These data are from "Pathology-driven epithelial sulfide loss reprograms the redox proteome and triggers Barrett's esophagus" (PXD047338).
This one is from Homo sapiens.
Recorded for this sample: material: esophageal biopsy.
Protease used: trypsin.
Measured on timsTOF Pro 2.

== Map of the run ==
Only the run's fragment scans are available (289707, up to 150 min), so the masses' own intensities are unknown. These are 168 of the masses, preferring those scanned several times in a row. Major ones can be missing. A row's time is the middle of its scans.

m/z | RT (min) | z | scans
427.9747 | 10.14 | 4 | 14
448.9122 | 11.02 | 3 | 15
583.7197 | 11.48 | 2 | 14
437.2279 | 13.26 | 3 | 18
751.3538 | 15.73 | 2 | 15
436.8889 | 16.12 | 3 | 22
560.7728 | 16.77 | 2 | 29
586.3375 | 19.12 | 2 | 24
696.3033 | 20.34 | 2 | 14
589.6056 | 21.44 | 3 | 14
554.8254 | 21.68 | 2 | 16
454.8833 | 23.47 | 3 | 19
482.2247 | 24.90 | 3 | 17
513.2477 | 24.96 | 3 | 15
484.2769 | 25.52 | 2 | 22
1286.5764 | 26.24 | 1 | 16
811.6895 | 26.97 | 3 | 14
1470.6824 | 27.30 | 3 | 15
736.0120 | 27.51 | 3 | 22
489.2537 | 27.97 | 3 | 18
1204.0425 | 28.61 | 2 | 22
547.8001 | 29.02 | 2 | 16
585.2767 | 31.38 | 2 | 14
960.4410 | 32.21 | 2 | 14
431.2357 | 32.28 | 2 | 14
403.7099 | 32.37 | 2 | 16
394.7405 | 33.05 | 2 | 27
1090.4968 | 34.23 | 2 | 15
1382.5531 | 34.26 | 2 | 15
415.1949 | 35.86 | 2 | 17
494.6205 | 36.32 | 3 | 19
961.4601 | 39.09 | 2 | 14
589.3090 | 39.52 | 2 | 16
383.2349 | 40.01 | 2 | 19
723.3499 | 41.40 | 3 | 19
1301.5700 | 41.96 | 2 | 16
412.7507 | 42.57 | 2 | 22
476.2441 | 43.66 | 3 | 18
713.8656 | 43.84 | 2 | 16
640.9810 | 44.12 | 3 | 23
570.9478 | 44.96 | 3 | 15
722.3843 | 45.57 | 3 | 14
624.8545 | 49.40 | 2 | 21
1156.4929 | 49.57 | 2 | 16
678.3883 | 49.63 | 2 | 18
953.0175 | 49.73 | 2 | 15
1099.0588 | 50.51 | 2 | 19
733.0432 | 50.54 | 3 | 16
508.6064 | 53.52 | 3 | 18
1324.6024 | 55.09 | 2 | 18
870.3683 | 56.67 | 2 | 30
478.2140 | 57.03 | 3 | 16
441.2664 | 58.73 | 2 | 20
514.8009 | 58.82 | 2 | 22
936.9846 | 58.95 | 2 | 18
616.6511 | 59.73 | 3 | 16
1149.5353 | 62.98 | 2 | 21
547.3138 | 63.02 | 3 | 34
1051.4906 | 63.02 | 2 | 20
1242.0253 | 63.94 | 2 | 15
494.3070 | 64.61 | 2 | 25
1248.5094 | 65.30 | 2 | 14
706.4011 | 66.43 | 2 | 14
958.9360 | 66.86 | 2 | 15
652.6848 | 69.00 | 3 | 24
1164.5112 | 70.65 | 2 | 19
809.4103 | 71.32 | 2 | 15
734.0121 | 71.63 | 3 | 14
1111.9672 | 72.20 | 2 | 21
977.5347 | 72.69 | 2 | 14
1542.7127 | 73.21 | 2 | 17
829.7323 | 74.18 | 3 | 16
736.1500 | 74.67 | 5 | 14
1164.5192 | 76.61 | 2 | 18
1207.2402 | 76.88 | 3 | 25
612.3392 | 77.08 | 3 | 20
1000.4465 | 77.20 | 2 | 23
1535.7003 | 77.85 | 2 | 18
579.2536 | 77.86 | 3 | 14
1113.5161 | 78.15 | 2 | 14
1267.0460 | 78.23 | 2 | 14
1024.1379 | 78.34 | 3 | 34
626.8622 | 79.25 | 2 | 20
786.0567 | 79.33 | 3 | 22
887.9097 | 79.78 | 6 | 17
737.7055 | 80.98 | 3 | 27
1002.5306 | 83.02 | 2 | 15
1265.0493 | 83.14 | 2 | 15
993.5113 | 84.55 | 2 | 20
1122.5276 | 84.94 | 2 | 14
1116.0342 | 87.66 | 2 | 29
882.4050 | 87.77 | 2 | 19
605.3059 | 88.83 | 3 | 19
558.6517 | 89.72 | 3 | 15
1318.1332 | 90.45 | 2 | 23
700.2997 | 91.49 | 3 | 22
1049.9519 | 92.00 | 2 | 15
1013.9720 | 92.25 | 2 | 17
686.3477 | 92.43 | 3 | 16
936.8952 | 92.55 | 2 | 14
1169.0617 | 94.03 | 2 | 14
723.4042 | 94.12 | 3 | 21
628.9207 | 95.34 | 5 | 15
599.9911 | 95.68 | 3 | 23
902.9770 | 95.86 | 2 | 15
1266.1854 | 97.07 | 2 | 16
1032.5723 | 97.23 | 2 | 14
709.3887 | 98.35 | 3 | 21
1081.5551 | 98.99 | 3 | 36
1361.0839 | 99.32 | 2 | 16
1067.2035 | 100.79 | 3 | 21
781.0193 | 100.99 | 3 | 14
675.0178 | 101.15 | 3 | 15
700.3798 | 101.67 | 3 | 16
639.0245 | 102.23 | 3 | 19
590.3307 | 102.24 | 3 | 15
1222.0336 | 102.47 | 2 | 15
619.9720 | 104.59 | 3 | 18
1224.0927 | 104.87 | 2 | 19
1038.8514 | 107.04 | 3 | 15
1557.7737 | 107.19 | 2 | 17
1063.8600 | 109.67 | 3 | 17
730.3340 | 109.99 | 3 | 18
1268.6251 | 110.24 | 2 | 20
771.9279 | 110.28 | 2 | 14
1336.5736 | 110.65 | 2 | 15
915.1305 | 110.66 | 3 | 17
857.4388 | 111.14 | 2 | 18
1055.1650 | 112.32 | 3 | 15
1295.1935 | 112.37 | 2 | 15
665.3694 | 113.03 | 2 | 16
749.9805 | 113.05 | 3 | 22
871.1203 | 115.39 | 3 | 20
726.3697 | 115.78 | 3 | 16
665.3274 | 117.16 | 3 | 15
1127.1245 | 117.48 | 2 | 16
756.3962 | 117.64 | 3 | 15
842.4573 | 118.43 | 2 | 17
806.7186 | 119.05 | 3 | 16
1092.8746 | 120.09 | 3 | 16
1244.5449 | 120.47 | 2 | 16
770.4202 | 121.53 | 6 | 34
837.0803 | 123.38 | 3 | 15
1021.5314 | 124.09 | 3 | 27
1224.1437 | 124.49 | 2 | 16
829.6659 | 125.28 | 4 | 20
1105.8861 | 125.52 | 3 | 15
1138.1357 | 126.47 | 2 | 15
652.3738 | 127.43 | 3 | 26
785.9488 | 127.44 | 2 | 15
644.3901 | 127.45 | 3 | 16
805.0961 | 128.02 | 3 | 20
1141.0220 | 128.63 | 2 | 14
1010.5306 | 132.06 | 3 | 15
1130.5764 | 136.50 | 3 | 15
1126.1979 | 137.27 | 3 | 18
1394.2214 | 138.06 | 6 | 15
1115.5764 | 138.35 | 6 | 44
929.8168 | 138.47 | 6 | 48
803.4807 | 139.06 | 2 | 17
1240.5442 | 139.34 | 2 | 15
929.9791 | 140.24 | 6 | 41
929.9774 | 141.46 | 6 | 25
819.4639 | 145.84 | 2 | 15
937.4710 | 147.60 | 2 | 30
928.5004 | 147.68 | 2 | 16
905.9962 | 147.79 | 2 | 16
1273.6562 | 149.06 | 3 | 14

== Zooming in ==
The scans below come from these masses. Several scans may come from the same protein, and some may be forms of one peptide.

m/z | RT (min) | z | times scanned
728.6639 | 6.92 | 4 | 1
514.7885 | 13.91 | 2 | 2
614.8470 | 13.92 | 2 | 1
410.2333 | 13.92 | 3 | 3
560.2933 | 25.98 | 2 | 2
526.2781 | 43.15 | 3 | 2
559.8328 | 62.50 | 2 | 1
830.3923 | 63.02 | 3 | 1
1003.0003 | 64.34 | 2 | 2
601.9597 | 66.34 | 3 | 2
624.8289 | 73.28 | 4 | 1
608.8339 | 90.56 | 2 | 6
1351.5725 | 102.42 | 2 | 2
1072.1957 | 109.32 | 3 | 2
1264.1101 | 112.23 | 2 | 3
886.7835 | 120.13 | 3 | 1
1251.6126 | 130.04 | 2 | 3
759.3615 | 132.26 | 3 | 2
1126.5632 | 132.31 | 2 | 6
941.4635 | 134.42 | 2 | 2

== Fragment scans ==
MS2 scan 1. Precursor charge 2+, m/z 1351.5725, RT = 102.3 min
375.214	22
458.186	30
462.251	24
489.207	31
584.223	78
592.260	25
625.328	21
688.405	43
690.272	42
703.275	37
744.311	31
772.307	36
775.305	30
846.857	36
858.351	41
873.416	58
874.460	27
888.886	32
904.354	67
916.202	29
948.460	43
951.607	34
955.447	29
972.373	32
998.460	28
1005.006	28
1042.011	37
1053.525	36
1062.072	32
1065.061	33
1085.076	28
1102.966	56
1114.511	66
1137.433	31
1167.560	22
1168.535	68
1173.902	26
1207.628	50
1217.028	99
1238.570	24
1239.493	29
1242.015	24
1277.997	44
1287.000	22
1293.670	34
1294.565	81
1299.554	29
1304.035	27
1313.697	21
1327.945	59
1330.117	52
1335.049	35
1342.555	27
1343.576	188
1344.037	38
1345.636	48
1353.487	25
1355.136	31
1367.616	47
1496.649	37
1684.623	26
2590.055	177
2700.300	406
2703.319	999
Possible sequences:
1. [Acetyl]-AASGESGTSGGGGSTEEAFM[Oxidation]TFYSEVK	90%
Peaks accounted for:
  458.186 b5
  462.251 y4
  584.223 b7-H2O
  625.328 y5
  772.307 b9-H2O
  904.354 b11
  1167.560 y9
  1238.570 y10
  1342.555 prec-H2O^2
  1367.616 y11
  1496.649 y12

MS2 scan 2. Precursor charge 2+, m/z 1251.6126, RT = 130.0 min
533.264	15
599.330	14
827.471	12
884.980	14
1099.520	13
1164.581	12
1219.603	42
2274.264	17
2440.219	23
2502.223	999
Possible sequences:
1. [Acetyl]-ADLLGSILSSM[Oxidation]EKPPSLGDQETR	60%
Peaks accounted for:
  533.264 y4
  1099.520 y10
  1164.581 b22^2

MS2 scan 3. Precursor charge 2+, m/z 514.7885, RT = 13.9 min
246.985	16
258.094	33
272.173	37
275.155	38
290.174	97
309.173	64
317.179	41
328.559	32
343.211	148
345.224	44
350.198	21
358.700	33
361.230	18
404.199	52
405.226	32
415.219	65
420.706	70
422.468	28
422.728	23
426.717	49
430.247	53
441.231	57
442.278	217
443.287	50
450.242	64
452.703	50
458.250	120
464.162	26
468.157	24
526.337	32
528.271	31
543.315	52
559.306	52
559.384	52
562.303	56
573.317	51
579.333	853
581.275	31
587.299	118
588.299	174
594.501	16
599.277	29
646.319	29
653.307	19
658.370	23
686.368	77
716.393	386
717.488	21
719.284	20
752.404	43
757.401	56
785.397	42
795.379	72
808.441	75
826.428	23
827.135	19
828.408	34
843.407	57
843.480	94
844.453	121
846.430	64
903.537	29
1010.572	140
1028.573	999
Possible sequences:
1. IAQHHVAPR	99%
Peaks accounted for:
  272.173 y2
  290.174 y5^2
  343.211 y3
  358.700 y6^2
  405.226 HVAP internal
  422.728 y7^2
  442.278 y4
  450.242 b4
  458.250 y8^2
  559.306 a5
  562.303 y5-NH3
  579.333 y5
  587.299 b5
  686.368 b6
  716.393 y6
  757.401 b7
  844.453 y7
  1028.573 prec

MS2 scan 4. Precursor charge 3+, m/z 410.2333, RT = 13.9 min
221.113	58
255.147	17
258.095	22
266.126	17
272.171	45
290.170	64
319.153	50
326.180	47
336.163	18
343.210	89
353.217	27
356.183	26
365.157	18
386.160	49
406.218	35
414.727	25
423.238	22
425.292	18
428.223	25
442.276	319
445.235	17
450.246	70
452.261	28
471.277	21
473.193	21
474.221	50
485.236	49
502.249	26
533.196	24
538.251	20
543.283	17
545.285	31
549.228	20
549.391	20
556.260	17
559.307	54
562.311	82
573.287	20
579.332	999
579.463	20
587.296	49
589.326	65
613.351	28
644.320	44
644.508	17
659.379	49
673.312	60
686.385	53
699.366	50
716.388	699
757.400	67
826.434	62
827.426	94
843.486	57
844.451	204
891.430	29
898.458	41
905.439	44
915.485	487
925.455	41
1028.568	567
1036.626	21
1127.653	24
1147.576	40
Relative to scan 3, the neutral mass is about 200.12 Da heavier. The peaks in common include that scan's y2, y3, y4, y5, y5^2, y6 and y7.
Possible sequences:
1. TVIAQHHVAPR	99%
Peaks accounted for:
  255.147 y2-NH3
  266.126 QH internal
  272.171 y2
  290.170 y5^2
  326.180 y3-NH3
  343.210 y3
  442.276 y4
  450.246 IAQH internal
  474.221 AQHH internal
  502.249 QHHV internal
  562.311 y5-NH3
  579.332 y5
  699.366 y6-NH3
  716.388 y6
  827.426 y7-NH3
  844.451 y7
  898.458 y8-NH3
  915.485 y8
  1028.568 y9
  1127.653 y10

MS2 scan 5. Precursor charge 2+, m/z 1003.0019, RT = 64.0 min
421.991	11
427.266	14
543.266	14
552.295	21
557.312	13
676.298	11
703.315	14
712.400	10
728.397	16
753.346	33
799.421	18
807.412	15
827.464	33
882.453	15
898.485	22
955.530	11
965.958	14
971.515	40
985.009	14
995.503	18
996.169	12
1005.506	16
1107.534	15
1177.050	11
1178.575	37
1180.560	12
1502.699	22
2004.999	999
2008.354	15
Possible sequences:
1. AIKNDSVVAGGGAIEM[Oxidation]ELSK	90%
Peaks accounted for:
  427.266 b4
  728.397 b7
  827.464 b8
  898.485 b9
  955.530 b10
  995.503 b11-NH3
  1107.534 y11
  1178.575 y12

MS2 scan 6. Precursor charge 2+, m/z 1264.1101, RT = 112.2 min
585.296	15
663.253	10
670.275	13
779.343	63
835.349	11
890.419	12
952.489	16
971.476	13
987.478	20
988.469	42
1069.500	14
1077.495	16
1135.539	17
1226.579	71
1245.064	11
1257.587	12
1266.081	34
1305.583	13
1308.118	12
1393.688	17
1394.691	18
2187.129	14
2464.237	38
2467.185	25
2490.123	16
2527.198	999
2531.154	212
Possible sequences:
1. GIGM[Oxidation]GM[Oxidation]TVPISFAVFPNEDGSLQK	60%
Peaks accounted for:
  779.343 b8
  890.419 y8
  971.476 b10-H2O
  987.478 y9
  1226.579 y23-H2O^2
  1393.688 b14
  1394.691 b14 M+1

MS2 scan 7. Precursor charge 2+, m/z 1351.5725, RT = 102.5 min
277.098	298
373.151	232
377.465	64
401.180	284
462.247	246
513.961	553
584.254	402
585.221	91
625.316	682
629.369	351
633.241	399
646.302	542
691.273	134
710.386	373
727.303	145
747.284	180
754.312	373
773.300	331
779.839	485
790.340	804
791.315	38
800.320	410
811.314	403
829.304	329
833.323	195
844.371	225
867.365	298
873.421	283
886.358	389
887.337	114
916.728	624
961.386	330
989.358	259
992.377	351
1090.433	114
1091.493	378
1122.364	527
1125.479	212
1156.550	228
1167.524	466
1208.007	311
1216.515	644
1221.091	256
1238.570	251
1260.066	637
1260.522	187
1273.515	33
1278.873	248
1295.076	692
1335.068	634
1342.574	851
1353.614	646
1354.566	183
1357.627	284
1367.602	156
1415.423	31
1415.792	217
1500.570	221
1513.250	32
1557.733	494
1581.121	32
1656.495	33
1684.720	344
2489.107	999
The same precursor as scan 1 and at about the same time. The peaks in common include that scan's y4, y5, y10 and y11.
Possible sequences:
1. [Acetyl]-AASGESGTSGGGGSTEEAFM[Oxidation]TFYSEVK	90%
Peaks accounted for:
  462.247 y4
  625.316 y5
  790.340 y13-H2O^2
  873.421 y7
  886.358 b11-H2O
  961.386 b12
  1167.524 y9
  1238.570 y10
  1295.076 y26^2
  1342.574 prec-H2O^2
  1367.602 y11
  1684.720 y14

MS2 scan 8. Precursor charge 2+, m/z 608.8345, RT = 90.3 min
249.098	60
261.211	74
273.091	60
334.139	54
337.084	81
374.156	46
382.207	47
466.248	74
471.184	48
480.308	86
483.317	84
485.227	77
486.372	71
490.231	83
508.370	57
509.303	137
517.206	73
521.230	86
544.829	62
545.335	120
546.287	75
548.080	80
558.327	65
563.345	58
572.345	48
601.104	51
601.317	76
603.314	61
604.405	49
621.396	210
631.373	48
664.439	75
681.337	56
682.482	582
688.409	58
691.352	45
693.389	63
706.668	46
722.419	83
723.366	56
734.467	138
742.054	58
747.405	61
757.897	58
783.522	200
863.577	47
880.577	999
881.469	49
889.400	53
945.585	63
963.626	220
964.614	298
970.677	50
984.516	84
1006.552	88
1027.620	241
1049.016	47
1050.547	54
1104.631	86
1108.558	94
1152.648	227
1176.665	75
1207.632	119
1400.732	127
Possible sequences:
1. [Acetyl]-M[Oxidation]M[Oxidation]PTPVILLK	99%
Peaks accounted for:
  337.084 b2
  471.184 b4-CH4SO
  486.372 y4
  621.396 PTPVIL internal
  682.482 y6
  783.522 y7
  863.577 y8-NH3
  880.577 y8
  1006.552 b9-CH4SO
  1027.620 y9

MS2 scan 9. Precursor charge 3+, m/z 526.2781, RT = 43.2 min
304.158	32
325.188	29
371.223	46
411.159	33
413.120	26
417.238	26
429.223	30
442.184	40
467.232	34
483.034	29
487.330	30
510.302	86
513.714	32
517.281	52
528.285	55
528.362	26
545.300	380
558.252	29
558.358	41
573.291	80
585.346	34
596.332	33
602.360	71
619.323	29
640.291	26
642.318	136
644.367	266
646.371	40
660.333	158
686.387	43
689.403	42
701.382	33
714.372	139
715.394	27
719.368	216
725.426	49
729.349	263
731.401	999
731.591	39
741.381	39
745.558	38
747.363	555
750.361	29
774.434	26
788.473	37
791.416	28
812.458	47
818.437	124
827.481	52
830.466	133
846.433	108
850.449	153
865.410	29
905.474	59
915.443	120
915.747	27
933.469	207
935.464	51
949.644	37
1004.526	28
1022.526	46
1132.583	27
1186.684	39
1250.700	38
Possible sequences:
1. TRVTDSSVSVQLRE	99%
Peaks accounted for:
  304.158 y2
  417.238 y3
  467.232 b9^2
  528.285 y4-NH3
  545.300 y4
  573.291 b5
  642.318 b6-H2O
  644.367 y5
  660.333 b6
  714.372 y6-NH3
  715.394 b13^2
  719.368 a7
  729.349 b7-H2O
  731.401 y6
  747.363 b7
  812.458 y7-H2O
  830.466 y7
  846.433 b8
  915.443 b9-H2O
  933.469 b9
  1004.526 y9

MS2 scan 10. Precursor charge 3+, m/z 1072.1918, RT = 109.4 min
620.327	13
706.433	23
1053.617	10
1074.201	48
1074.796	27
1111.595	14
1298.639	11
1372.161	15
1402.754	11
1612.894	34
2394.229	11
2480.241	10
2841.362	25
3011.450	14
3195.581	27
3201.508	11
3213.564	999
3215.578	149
Possible sequences:
1. TTGIVM[Oxidation]DS[Formyl]GDGFTHTVPIYEGNALPHATLR	10%
2. TTGIVM[Oxidation]DSGDGFTHTVPIYEGNALPHAT[Formyl]LR	10%
3. TTGIVM[Oxidation]DSGDGFT[Formyl]HTVPIYEGNALPHATLR	10%
4. TTGIVM[Oxidation]DSGDGFTHT[Formyl]VPIYEGNALPHATLR	10%
Too few site-determining ions to place the modification firmly.
Peaks accounted for, assuming the first:
  1298.639 y24^2
  1372.161 y25^2

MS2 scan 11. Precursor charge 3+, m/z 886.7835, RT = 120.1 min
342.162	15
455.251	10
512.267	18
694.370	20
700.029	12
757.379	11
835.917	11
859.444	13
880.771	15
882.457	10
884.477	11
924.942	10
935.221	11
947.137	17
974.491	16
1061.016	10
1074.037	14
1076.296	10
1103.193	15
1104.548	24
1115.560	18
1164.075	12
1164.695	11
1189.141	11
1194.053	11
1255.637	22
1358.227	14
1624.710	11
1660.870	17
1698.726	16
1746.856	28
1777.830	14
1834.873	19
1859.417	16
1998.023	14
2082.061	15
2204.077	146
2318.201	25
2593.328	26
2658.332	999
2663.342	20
Possible sequences:
1. [Acetyl]-ADLLGSILSSM[Oxidation]EKPPSLGDQETRR	90%
Peaks accounted for:
  342.162 b3
  455.251 b4
  512.267 b5
  694.370 b7-H2O
  880.771 prec-H2O^3
  974.491 y8
  1074.037 y19^2
  1255.637 y11
  1746.856 y15
  2204.077 y20
  2658.332 prec

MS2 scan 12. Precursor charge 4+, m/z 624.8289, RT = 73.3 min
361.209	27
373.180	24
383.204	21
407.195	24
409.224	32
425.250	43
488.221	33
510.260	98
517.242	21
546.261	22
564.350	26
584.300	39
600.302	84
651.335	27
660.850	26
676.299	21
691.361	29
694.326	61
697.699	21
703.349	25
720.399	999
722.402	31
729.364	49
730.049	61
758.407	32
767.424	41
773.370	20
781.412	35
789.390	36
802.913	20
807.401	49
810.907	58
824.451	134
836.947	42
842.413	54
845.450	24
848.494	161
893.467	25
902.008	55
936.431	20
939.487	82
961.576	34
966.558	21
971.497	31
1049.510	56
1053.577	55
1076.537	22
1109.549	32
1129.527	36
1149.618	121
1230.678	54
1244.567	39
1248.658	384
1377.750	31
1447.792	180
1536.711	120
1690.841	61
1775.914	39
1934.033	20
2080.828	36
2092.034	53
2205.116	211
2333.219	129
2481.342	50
Possible sequences:
1. YKDGTELELKENDIKPLTSFR	99%
Peaks accounted for:
  407.195 b3
  409.224 y3
  510.260 y4
  651.335 y11-H2O^2
  676.299 b6-H2O
  720.399 y6
  789.390 b7-H2O
  807.401 b7
  836.947 y14-NH3^2
  845.450 y14^2
  848.494 y7
  902.008 y15^2
  936.431 b8
  961.576 y8
  1049.510 b9
  1447.792 y12
  2205.116 y19
  2333.219 y20

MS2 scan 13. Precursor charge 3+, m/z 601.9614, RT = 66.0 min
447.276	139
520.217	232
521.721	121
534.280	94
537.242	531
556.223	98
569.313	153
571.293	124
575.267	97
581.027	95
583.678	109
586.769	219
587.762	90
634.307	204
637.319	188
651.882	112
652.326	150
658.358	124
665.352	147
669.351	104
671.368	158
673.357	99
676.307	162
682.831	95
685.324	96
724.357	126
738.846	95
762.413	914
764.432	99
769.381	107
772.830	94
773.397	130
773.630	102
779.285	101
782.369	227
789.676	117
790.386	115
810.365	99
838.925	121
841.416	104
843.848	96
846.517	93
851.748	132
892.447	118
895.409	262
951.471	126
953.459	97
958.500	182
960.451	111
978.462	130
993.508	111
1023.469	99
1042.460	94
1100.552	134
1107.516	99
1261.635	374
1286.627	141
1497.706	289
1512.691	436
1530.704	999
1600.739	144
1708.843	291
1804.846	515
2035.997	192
Possible sequences:
1. KFM[Oxidation]NPFNM[Oxidation]PNLYQK	90%
Peaks accounted for:
  520.217 b4-NH3
  521.721 b8^2
  537.242 b4
  634.307 b5
  665.352 y5
  682.831 y11-NH3^2
  762.413 y6
  895.409 b7
  1042.460 b8
  1512.691 b12-NH3

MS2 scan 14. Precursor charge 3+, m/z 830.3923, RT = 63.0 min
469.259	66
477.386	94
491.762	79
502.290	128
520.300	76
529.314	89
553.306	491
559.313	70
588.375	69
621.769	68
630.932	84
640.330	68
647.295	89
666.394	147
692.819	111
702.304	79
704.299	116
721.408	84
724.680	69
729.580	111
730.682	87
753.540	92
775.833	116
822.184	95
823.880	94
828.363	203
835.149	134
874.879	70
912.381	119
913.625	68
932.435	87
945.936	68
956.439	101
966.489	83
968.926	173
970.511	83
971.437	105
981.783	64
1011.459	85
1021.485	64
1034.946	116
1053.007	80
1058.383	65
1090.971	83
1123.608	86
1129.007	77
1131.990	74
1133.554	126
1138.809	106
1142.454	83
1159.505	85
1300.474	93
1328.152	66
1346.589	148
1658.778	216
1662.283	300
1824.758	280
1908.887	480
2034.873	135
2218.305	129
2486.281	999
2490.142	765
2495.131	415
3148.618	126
Possible sequences:
1. EGHALGGGM[Oxidation]EADGPASLQELPPSPR	60%
Peaks accounted for:
  553.306 y5
  666.394 y6
  912.381 b19^2
  968.926 b20^2
  1123.608 y10

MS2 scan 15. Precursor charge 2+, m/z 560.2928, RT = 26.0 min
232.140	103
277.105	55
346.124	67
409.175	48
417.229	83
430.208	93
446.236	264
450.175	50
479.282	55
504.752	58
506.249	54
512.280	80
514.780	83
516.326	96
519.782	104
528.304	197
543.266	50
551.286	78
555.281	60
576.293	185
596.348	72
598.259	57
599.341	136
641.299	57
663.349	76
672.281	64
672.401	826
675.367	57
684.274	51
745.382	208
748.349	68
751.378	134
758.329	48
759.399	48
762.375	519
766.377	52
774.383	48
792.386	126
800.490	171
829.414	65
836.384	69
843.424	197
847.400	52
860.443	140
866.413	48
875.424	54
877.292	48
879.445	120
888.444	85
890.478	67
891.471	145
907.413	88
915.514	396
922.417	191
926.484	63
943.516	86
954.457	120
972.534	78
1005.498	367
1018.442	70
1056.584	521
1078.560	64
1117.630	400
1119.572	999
Possible sequences:
1. GM[Oxidation]DKLIVDGR	99%
Peaks accounted for:
  232.140 y2
  446.236 y4
  543.266 b5-H2O
  551.286 prec-H2O^2
  672.401 y6
  800.490 y7
  888.444 b8
  915.514 y8
  1119.572 prec

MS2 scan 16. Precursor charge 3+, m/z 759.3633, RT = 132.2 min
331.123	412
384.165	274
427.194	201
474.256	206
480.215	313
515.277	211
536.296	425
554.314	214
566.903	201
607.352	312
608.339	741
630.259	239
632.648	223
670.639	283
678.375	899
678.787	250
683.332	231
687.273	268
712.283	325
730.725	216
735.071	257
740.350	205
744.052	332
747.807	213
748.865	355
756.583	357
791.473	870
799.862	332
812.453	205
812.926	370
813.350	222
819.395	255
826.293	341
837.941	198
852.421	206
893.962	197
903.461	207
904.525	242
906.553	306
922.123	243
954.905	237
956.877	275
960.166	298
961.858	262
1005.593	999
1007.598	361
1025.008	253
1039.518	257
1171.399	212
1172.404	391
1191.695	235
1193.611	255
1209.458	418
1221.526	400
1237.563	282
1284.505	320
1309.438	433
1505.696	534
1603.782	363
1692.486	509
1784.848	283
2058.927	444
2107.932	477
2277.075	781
Possible sequences:
1. SQDAEVGDGTTSVTLLAAEFLK with an aluminium ion in place of three protons (+23.958 Da) (unlocalised)	40%
Peaks accounted for:
  331.123 b3
  607.352 y5
  678.375 y6
  791.473 y7
  826.293 b8
  1005.593 y9
  1191.695 y11

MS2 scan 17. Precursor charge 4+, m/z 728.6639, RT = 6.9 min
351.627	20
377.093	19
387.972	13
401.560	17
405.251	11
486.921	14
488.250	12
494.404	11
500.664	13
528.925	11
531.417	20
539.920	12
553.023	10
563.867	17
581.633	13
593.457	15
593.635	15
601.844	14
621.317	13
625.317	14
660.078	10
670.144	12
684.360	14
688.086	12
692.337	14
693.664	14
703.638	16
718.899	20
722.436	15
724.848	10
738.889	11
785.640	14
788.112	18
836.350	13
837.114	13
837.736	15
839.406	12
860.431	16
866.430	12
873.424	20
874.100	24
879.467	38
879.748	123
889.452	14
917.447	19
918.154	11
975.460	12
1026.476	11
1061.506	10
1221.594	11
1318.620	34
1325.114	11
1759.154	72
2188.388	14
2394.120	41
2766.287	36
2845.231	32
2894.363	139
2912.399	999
Possible sequences: no peptide assigned

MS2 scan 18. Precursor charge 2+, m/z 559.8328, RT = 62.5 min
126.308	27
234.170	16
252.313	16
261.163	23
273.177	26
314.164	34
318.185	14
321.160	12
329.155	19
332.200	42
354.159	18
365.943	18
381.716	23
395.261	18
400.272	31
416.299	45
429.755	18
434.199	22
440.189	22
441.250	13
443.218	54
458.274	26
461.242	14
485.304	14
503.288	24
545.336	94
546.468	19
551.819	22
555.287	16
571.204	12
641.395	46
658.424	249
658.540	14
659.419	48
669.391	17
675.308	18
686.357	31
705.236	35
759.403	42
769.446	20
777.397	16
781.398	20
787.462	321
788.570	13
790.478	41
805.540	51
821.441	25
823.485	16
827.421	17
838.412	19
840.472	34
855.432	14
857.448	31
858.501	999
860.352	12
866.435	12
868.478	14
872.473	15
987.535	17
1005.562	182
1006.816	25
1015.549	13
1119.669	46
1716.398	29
Possible sequences:
1. LFAELEIKR	99%
Peaks accounted for:
  261.163 b2
  273.177 y4^2
  332.200 b3
  416.299 y3
  429.755 y7^2
  461.242 b4
  503.288 y8^2
  545.336 y4
  641.395 y5-NH3
  658.424 y5
  769.446 y6-H2O
  787.462 y6
  858.501 y7
  1005.562 y8

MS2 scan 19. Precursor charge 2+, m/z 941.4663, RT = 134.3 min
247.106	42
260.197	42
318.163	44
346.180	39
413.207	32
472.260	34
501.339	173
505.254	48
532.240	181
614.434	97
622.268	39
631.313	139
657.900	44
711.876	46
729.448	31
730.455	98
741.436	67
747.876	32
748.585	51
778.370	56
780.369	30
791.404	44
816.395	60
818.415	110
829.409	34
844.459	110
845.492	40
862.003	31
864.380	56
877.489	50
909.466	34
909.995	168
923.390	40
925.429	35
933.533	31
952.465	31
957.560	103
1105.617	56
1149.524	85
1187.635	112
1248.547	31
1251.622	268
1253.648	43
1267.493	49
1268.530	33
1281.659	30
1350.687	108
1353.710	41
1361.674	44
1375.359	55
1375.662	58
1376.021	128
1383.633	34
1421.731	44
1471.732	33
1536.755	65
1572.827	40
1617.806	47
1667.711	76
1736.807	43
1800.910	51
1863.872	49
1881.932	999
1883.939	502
Possible sequences:
1. M[Oxidation]VVDAVMM[Dioxidation]LDDLLQLK	65%
2. M[Oxidation]VVDAVM[Dioxidation]MLDDLLQLK	25%
Too few site-determining ions to place the modification firmly.
Peaks accounted for, assuming the first:
  260.197 y2
  346.180 b3
  501.339 y4
  532.240 b5
  614.434 y5
  631.313 b6
  729.448 y6
  818.415 y14^2
  909.466 prec-CH4SO^2
  957.560 y8
  1251.622 y10
  1268.530 b11
  1350.687 y11
  1421.731 y12
  1536.755 y13
  1617.806 y14-H2O
  1881.932 prec

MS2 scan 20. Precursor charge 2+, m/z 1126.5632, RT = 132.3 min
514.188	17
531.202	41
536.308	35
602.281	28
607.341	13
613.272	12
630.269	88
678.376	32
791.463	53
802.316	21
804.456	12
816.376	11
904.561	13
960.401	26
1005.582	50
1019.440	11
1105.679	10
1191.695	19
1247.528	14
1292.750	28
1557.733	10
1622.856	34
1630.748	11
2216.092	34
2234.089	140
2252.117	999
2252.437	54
Possible sequences:
1. SQDAEVGDGTTSVTLLAAEFLK	99%
Peaks accounted for:
  531.202 b5
  536.308 y4
  607.341 y5
  630.269 b6
  678.376 y6
  791.463 y7
  802.316 b8
  904.561 y8
  960.401 b10
  1005.582 y9
  1191.695 y11
  1247.528 b13
  1292.750 y12
  1557.733 b16-NH3
  1622.856 y16
  2252.117 prec

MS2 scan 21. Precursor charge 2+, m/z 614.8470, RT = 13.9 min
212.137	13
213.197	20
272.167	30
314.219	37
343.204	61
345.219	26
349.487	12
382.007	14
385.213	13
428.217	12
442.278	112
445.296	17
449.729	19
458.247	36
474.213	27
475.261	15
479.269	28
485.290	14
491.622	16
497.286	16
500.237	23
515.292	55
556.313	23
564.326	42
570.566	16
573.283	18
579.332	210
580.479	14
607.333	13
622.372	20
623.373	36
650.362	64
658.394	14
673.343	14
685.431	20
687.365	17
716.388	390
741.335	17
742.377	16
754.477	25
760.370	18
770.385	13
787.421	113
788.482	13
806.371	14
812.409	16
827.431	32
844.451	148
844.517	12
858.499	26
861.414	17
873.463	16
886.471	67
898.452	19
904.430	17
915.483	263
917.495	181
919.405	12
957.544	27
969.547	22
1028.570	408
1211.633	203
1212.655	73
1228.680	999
Same neutral mass as scan 4, at another charge and at about the same time. The peaks in common include scan 4's y2, y3, y4, y5, y6, y7, y8 and y9.
Possible sequences:
1. TVIAQHHVAPR	99%
Peaks accounted for:
  272.167 y2
  343.204 y3
  385.213 b7-H2O^2
  442.278 y4
  449.729 y8-NH3^2
  458.247 y8^2
  479.269 b9^2
  564.326 y10^2
  579.332 y5
  650.362 b6
  716.388 y6
  770.385 b7-NH3
  787.421 b7
  827.431 y7-NH3
  844.451 y7
  898.452 y8-NH3
  915.483 y8
  957.544 b9
  1028.570 y9
  1228.680 prec

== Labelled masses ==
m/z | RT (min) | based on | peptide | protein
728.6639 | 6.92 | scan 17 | unassigned | -
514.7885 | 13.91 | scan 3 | IAQHHVAPR | NCCRP1
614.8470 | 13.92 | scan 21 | TVIAQHHVAPR | NCCRP1
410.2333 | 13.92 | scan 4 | TVIAQHHVAPR | NCCRP1
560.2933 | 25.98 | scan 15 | GM[Oxidation]DKLIVDGR | CCT7
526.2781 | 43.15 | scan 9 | TRVTDSSVSVQLRE | NCCRP1
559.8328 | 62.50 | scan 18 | LFAELEIKR | DNAJC8
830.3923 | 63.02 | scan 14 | EGHALGGGM[Oxidation]EADGPASLQELPPSPR (uncertain) | NCCRP1, if the peptide is right
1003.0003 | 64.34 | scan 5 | AIKNDSVVAGGGAIEM[Oxidation]ELSK | CCT7
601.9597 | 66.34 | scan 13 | KFM[Oxidation]NPFNM[Oxidation]PNLYQK | STIP1
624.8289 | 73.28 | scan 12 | YKDGTELELKENDIKPLTSFR | LBR
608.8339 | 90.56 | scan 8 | [Acetyl]-M[Oxidation]M[Oxidation]PTPVILLK | CCT7
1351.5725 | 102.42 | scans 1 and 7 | [Acetyl]-AASGESGTSGGGGSTEEAFM[Oxidation]TFYSEVK | DNAJC8
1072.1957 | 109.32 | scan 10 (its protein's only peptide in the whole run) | TTGIVM[Oxidation]DS[Formyl]GDGFTHTVPIYEGNALPHATLR (only a guess) | POTEKP, if the peptide is right (rests on one peptide)
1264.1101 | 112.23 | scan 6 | GIGM[Oxidation]GM[Oxidation]TVPISFAVFPNEDGSLQK (uncertain) | HEBP1, if the peptide is right
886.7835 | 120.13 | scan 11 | [Acetyl]-ADLLGSILSSM[Oxidation]EKPPSLGDQETRR | SPAG7
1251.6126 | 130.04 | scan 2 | [Acetyl]-ADLLGSILSSM[Oxidation]EKPPSLGDQETR (uncertain) | SPAG7, if the peptide is right
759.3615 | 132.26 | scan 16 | SQDAEVGDGTTSVTLLAAEFLK + an aluminium ion in place of three protons (+23.958 Da) (site open) (only a guess) | CCT7, if the peptide is right
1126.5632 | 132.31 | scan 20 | SQDAEVGDGTTSVTLLAAEFLK | CCT7
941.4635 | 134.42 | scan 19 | M[Oxidation]VVDAVMM[Dioxidation]LDDLLQLK (site uncertain) | CCT7

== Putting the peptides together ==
- Scans 1, 7 and 18: 2 peptides of DnaJ homolog subfamily C member 8 (DNAJC8, O75937). These scans cover residues 2-28 and 169-177 of its 253 residues.
- Scans 3, 4, 9 and 21: 3 peptides of F-box only protein 50 (NCCRP1, Q6ZVX7). These scans cover residues 207-217 and 262-275 of its 275 residues. Scan 14 may belong here too.
- Scans 5, 8, 15, 19 and 20: 5 peptides of T-complex protein 1 subunit eta (CCT7, Q99832). These scans cover residues 1-10, 44-53, 85-106, 178-193 and 399-418 of its 543 residues. Scan 16 may belong here too.